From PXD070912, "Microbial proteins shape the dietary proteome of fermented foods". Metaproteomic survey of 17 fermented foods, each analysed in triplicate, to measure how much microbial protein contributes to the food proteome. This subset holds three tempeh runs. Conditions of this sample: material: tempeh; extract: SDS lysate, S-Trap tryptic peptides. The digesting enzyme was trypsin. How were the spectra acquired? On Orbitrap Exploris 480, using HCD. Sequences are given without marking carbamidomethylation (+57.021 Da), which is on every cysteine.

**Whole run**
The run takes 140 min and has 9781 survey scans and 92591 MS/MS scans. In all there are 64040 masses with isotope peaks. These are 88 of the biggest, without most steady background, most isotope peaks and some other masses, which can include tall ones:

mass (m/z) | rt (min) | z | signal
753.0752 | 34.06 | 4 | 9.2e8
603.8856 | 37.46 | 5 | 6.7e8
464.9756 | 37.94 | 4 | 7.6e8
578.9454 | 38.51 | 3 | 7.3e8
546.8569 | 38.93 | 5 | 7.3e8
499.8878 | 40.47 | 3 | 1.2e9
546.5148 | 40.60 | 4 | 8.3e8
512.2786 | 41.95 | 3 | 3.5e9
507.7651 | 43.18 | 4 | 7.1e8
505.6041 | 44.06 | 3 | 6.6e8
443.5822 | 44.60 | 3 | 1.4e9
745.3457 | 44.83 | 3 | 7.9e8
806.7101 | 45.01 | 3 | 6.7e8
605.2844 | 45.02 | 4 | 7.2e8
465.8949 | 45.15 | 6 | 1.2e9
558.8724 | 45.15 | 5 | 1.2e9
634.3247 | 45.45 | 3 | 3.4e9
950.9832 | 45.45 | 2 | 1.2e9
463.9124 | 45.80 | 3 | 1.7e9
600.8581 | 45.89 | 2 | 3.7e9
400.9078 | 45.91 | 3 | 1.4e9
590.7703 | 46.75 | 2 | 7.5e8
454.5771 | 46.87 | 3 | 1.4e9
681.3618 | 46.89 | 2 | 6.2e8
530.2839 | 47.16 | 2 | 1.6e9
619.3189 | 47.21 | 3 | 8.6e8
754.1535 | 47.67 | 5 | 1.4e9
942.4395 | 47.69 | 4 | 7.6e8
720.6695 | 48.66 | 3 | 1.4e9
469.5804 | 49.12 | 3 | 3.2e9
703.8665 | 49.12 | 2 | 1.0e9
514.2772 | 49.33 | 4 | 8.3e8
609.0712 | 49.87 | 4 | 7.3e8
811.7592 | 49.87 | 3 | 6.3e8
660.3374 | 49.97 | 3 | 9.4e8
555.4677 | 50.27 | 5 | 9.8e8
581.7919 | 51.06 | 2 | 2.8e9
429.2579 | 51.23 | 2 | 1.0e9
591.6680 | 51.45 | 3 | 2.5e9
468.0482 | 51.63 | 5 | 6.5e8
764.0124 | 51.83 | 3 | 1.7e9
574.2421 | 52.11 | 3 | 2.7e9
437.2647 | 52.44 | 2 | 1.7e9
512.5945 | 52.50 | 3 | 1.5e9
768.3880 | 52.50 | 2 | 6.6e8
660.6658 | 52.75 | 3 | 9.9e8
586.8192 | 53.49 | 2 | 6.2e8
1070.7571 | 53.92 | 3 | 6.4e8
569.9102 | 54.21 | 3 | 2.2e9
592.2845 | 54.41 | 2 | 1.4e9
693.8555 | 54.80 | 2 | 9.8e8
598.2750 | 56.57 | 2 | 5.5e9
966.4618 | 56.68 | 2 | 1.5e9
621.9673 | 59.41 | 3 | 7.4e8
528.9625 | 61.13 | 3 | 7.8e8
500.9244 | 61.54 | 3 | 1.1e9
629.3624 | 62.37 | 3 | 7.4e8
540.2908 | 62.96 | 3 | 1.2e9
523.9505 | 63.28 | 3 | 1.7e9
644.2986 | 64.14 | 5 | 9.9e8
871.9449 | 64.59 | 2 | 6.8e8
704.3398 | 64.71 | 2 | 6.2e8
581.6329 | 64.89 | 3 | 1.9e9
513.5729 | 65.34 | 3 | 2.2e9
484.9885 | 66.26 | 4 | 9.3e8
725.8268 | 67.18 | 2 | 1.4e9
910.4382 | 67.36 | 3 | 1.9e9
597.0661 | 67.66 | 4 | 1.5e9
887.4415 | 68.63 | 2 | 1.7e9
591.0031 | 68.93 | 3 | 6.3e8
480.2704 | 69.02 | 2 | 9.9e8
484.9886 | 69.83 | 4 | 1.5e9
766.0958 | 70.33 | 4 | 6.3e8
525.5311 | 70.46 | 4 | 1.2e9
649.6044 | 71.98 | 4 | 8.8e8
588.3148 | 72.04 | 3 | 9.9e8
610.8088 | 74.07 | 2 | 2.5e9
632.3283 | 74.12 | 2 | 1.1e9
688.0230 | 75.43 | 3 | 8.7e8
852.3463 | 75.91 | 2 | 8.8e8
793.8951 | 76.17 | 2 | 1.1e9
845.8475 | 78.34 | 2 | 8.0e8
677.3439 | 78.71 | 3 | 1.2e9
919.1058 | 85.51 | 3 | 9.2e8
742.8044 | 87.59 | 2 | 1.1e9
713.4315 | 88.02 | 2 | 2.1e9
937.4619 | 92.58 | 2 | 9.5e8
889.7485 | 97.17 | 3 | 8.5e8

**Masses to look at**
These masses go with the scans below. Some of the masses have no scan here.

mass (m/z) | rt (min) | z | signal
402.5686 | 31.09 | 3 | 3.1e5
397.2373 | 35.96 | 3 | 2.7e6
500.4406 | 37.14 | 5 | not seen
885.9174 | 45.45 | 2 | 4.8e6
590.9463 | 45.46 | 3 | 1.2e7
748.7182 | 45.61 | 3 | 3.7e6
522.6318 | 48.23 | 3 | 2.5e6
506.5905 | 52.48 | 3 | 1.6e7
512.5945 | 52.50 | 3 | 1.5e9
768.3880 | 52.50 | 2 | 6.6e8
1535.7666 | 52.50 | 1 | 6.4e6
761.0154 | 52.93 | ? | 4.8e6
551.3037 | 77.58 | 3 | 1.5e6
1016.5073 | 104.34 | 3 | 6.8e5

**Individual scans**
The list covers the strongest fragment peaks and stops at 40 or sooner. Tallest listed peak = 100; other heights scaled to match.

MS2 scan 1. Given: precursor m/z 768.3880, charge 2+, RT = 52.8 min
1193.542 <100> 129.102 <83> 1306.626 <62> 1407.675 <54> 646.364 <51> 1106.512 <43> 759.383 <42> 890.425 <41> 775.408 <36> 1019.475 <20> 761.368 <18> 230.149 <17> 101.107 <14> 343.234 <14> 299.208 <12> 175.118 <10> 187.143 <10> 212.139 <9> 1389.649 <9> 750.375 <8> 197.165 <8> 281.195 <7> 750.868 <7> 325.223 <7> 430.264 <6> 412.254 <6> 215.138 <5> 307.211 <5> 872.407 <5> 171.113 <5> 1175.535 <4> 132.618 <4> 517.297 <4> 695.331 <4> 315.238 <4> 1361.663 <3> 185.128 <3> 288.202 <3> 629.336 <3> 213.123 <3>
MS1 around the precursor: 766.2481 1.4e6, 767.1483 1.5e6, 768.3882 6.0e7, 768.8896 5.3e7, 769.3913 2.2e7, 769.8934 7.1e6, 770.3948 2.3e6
Peptide matches: {"KTISSEDEPFNLR": 0.99}
Peaks accounted for: 101.107 a(1); 175.118 y(1); 187.143 internal TI-CO; 212.139 b(2)-H2O; 213.123 b(2)-NH3; 215.138 internal TI; 230.149 b(2); 288.202 y(2); 315.238 a(3); 325.223 b(3)-H2O; 343.234 b(3); 412.254 b(4)-H2O; 430.264 b(4); 517.297 b(5); 629.336 y(5)-NH3; 646.364 y(5); 695.331 y(12)-H2O^2; 759.383 prec-H2O^2; 761.368 b(7); 775.408 y(6); 872.407 b(8)-H2O; 1019.475 y(8); 1106.512 y(9); 1175.535 y(10)-H2O; 1193.542 y(10); 1306.626 y(11); 1361.663 b(12); 1389.649 y(12)-H2O; 1407.675 y(12)

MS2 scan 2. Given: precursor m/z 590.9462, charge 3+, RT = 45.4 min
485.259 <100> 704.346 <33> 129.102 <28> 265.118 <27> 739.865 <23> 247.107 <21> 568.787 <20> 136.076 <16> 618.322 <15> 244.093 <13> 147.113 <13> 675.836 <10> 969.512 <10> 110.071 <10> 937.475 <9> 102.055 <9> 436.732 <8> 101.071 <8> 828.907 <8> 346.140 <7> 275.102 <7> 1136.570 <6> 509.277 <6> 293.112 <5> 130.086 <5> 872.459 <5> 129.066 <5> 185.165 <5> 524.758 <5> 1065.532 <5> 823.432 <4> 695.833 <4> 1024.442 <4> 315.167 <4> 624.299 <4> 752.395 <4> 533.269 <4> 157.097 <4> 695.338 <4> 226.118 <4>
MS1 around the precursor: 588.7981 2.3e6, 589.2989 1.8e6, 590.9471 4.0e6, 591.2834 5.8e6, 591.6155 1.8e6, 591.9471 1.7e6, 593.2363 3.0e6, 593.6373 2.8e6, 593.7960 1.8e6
Peptide matches: {"EYAGDVAQNAKDYAQK": 0.99}
Peaks accounted for: 101.071 immonium Q; 102.055 a(1); 129.066 internal AG; 129.102 y(1)-H2O; 130.086 y(1)-NH3; 136.076 immonium Y; 147.113 y(1); 244.093 internal AGD; 265.118 a(2); 275.102 b(2)-H2O; 293.112 b(2); 315.167 internal AKD; 346.140 b(3)-H2O; 509.277 y(4); 524.758 y(9)-NH3^2; 533.269 y(9)^2; 568.787 y(10)^2; 618.322 y(11)^2; 624.299 y(5); 675.836 y(12)^2; 695.338 y(13)-H2O^2; 695.833 y(13)-NH3^2; 704.346 y(13)^2; 739.865 y(14)^2; 752.395 y(6); 823.432 y(7); 937.475 y(8); 1065.532 y(9); 1136.570 y(10)

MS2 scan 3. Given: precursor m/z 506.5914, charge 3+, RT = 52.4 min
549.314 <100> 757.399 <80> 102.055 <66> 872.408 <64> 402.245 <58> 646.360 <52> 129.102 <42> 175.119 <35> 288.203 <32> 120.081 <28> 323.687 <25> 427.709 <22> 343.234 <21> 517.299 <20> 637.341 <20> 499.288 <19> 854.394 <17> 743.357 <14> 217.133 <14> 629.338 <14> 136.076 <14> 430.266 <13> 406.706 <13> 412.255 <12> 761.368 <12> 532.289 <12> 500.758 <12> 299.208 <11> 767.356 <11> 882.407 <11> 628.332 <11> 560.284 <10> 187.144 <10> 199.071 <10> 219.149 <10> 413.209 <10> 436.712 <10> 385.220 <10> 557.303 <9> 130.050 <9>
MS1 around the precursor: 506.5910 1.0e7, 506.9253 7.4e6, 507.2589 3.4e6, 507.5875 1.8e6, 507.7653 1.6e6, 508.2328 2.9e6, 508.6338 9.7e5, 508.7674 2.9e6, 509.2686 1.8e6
Compared with scan 1, the neutral mass is about 18.01 Da lighter. Recurring here: scan 1's b(3), b(4), b(5), b(7), y(1), y(2) and y(5). Shifted by that mass: scan 1's y(6) to 757.399.
Peptide matches: {"KTISSEDE(-h2o)PFNLR": 0.65, "KTISSE(-h2o)DEPFNLR": 0.10, "KTISSED(-h2o)EPFNLR": 0.05}
Peaks accounted for (best match): 102.055 immonium E; 120.081 immonium F; 175.119 y(1); 288.203 y(2); 323.687 y(5)^2; 343.234 b(3); 385.220 y(3)-NH3; 402.245 y(3); 412.255 b(4)-H2O; 427.709 y(7)-H2O^2; 430.266 b(4); 499.288 b(5)-H2O; 517.299 b(5); 532.289 y(4)-NH3; 549.314 y(4); 628.332 b(6)-H2O; 629.338 y(5)-NH3; 646.360 y(5); 743.357 b(7)-H2O; 757.399 y(6); 761.368 b(7); 854.394 b(8)-H2O

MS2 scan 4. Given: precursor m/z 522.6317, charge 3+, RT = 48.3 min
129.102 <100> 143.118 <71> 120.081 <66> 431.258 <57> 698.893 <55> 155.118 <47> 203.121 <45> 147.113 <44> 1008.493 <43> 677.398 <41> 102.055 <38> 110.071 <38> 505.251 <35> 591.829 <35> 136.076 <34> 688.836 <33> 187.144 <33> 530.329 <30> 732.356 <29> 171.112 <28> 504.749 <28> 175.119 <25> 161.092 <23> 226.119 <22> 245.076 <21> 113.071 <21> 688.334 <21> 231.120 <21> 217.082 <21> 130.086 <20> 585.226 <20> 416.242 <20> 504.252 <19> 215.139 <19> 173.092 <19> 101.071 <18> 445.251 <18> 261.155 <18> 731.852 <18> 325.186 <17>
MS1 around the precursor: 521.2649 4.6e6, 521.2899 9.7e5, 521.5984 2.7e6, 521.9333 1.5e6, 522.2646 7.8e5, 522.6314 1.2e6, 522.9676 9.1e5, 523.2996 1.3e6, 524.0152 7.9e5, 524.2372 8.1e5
Peptide matches: {"APKHPSTGLFVGLNK": 0.90}
Peaks accounted for: 110.071 immonium H; 120.081 immonium F; 129.102 y(1)-H2O; 130.086 y(1)-NH3; 147.113 y(1); 261.155 y(2); 416.242 b(4)-H2O; 431.258 y(4); 445.251 b(9)^2; 530.329 y(5); 677.398 y(6)

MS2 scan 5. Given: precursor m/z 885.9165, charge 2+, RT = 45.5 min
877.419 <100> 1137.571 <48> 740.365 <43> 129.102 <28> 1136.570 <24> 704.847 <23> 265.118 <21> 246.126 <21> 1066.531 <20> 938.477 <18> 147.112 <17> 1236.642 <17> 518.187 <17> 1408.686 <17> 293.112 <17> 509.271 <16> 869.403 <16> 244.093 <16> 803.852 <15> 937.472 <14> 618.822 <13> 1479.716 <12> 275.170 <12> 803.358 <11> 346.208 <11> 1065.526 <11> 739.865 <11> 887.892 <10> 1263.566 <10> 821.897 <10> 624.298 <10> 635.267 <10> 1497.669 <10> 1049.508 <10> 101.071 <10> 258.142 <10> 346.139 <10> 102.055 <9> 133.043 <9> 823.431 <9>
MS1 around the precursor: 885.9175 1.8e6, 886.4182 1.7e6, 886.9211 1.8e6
Same neutral mass as scan 2, at another charge and at about the same time. The peaks in common include scan 2's y(1), y(4), y(5), y(7), y(8), y(9), y(10) and y(14)^2.
Peptide matches: {"EYAGDVAQNAKDYAQK": 0.99}
Peaks accounted for: 101.071 immonium Q; 102.055 a(1); 129.102 y(1)-H2O; 147.112 y(1); 244.093 internal AGD; 258.142 y(2)-NH3; 265.118 a(2); 275.170 y(2); 293.112 b(2); 346.139 b(3)-H2O; 346.208 y(3); 509.271 y(4); 518.187 b(5)-H2O; 624.298 y(5); 635.267 b(6); 739.865 y(14)^2; 803.852 b(15)-H2O^2; 823.431 y(7); 937.472 y(8); 1065.526 y(9); 1136.570 y(10)

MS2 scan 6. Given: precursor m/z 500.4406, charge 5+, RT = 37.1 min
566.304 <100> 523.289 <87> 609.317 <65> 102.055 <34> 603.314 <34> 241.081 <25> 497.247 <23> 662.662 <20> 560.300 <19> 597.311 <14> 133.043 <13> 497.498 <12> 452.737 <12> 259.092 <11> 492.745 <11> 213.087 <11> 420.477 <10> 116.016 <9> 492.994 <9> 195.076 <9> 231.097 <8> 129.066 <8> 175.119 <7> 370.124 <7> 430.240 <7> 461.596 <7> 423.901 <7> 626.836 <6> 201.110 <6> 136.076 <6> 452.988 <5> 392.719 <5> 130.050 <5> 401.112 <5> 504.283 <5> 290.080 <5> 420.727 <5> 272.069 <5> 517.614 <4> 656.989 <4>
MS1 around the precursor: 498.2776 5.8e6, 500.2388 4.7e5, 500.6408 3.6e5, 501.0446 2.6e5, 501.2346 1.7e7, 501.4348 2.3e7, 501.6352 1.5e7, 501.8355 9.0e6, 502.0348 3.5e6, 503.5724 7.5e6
Peptide matches: {"EECEEGEIPRPRPRPQHPER": 0.60}
Peaks accounted for: 102.055 a(1); 133.043 immonium C(cam); 175.119 y(1); 201.110 y(3)^2; 231.097 a(2); 241.081 b(2)-H2O; 259.092 b(2); 401.112 b(3)-H2O; 423.901 y(10)^3; 626.836 y(10)-NH3^2

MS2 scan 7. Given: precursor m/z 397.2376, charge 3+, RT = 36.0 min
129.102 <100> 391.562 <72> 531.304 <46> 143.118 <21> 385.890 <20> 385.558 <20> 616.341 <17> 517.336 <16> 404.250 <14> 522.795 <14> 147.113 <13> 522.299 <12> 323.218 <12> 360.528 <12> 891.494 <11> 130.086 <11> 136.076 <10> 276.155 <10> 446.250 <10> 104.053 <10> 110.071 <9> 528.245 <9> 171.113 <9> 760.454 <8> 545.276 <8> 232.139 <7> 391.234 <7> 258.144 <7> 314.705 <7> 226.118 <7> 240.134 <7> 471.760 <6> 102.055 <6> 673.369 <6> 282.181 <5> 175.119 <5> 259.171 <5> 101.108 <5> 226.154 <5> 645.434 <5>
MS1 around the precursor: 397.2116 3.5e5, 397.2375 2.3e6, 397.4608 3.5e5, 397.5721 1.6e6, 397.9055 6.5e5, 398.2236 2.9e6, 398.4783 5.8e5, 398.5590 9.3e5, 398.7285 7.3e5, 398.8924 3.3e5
Peptide matches: {"KGIMDKIKEK": 0.99}
Peaks accounted for: 101.108 a(1); 102.055 immonium E; 104.053 immonium M; 129.102 y(1)-H2O; 130.086 y(1)-NH3; 143.118 internal GI-CO; 147.113 y(1); 171.113 internal GI; 258.144 y(2)-H2O; 259.171 y(4)^2; 276.155 y(2); 282.181 b(3)-NH3; 314.705 y(5)-NH3^2; 323.218 y(5)^2; 391.234 prec-H2O^3; 391.562 prec-NH3^3; 404.250 y(3); 446.250 y(7)^2; 517.336 y(4); 522.299 b(9)^2; 522.795 y(9)-NH3^2; 528.245 b(5)-NH3; 531.304 y(9)^2; 545.276 b(5); 645.434 y(5); 673.369 b(6); 760.454 y(6); 891.494 y(7)

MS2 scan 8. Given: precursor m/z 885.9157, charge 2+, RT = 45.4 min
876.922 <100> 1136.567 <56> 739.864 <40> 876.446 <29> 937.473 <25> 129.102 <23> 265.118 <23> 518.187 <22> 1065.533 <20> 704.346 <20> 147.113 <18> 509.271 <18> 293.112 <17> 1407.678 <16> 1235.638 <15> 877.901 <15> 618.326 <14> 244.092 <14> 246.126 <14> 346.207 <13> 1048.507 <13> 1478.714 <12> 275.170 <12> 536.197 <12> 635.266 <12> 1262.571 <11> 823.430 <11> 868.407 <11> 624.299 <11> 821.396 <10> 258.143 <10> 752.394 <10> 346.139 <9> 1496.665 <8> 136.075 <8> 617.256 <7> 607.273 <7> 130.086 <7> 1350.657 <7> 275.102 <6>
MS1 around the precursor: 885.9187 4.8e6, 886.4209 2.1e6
Same neutral mass as scan 2, at another charge and at about the same time. Shared peaks include that scan's y(6), y(7), y(8), y(9), y(10), y(11)^2, y(13)^2 and y(14)^2.
Peptide matches: {"EYAGDVAQNAKDYAQK": 0.99}
Peaks accounted for: 129.102 y(1)-H2O; 130.086 y(1)-NH3; 136.075 immonium Y; 147.113 y(1); 244.092 internal AGD; 258.143 y(2)-NH3; 265.118 a(2); 275.102 b(2)-H2O; 275.170 y(2); 293.112 b(2); 346.139 b(3)-H2O; 346.207 y(3); 509.271 y(4); 518.187 b(5)-H2O; 536.197 b(5); 607.273 y(5)-NH3; 617.256 b(6)-H2O; 618.326 y(11)^2; 624.299 y(5); 635.266 b(6); 704.346 y(13)^2; 739.864 y(14)^2; 752.394 y(6); 821.396 y(15)^2; 823.430 y(7); 937.473 y(8); 1048.507 y(9)-NH3; 1065.533 y(9); 1136.567 y(10); 1235.638 y(11); 1262.571 b(12); 1350.657 y(12); 1407.678 y(13); 1478.714 y(14); 1496.665 b(14)

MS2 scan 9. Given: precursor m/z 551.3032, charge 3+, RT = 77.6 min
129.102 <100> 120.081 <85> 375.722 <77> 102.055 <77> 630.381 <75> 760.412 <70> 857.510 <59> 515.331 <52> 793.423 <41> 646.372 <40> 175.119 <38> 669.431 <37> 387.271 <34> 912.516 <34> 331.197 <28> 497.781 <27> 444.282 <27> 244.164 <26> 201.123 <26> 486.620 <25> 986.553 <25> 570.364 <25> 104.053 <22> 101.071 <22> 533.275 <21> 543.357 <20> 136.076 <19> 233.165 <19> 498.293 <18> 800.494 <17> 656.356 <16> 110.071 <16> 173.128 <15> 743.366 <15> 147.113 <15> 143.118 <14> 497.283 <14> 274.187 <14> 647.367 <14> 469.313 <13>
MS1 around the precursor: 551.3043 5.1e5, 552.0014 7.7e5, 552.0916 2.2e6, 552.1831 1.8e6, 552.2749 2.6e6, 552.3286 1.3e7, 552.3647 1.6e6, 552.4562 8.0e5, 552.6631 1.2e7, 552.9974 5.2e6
Peptide matches: {"FLKEAFGVNMQIVR": 0.99}
Peaks accounted for: 101.071 immonium Q; 102.055 immonium E; 104.053 immonium M; 120.081 immonium F; 175.119 y(1); 233.165 a(2); 274.187 y(2); 387.271 y(3); 515.331 y(4); 646.372 y(5); 760.412 y(6); 793.423 b(7)

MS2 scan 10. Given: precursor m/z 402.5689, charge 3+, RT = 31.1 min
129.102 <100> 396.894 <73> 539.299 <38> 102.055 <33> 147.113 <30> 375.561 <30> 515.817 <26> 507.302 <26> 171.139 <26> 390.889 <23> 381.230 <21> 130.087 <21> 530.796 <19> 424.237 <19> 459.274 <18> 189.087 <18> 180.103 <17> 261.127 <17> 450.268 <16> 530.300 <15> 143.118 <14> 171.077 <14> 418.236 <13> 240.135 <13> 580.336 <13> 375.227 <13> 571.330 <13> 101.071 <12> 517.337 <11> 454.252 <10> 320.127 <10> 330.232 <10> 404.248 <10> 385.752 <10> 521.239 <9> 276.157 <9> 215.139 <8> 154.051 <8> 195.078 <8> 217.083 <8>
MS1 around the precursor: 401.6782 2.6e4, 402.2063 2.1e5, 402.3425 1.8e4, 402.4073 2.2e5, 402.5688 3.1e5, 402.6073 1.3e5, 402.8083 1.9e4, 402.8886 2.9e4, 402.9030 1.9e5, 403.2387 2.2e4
Compared with scan 7, the neutral mass is about 15.99 Da heavier. Shared peaks include scan 7's y(1), y(2), y(3) and y(4). Shifted by that mass, divided by the ion's charge: scan 7's b(9)^2 to 530.300, y(7)^2 to 454.252.
Peptide matches: {"KGIM(ox)DKIKEK": 0.99}
Peaks accounted for: 102.055 immonium E; 129.102 y(1)-H2O; 130.087 y(1)-NH3; 147.113 y(1); 276.157 y(2); 396.894 prec-NH3^3; 404.248 y(3); 454.252 y(7)^2; 517.337 y(4); 530.300 b(9)^2; 530.796 y(9)-NH3^2

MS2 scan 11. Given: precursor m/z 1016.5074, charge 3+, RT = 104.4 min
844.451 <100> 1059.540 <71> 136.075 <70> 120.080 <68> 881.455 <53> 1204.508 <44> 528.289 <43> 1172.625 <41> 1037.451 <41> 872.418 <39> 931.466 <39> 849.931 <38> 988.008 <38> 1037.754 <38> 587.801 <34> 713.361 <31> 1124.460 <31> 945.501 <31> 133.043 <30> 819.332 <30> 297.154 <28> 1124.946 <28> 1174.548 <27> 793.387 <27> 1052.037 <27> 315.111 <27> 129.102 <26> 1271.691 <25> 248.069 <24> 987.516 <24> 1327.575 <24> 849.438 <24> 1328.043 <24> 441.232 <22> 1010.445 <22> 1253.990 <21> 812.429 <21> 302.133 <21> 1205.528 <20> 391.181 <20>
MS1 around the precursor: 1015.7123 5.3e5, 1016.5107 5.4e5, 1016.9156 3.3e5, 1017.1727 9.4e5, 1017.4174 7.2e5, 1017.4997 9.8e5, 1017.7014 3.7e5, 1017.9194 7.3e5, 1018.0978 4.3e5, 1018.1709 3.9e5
Peptide matches: {"FEEDLDAMLPKCDVIVINTPLTEQTR": 0.60}
Peaks accounted for: 120.080 immonium F; 133.043 immonium C(cam); 441.232 internal PLTE; 713.361 internal PKCDVI; 844.451 y(7); 881.455 y(23)^3; 945.501 y(8); 1059.540 y(9); 1172.625 y(10); 1271.691 y(11)

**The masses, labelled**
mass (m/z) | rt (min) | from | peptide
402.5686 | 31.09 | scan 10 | KGIM(ox)DKIKEK
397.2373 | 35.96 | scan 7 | KGIMDKIKEK
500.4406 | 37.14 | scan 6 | EECEEGEIPRPRPRPQHPER (uncertain)
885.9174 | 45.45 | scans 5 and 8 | EYAGDVAQNAKDYAQK
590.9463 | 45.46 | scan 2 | EYAGDVAQNAKDYAQK
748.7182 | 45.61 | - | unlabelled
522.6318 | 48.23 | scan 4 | APKHPSTGLFVGLNK
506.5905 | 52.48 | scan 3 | KTISSEDE(-h2o)PFNLR (site uncertain)
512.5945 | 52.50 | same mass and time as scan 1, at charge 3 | KTISSEDEPFNLR
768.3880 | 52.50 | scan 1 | KTISSEDEPFNLR
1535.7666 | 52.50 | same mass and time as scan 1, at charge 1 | KTISSEDEPFNLR
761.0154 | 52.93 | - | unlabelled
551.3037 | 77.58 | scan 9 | FLKEAFGVNMQIVR
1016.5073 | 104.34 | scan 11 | FEEDLDAMLPKCDVIVINTPLTEQTR (uncertain)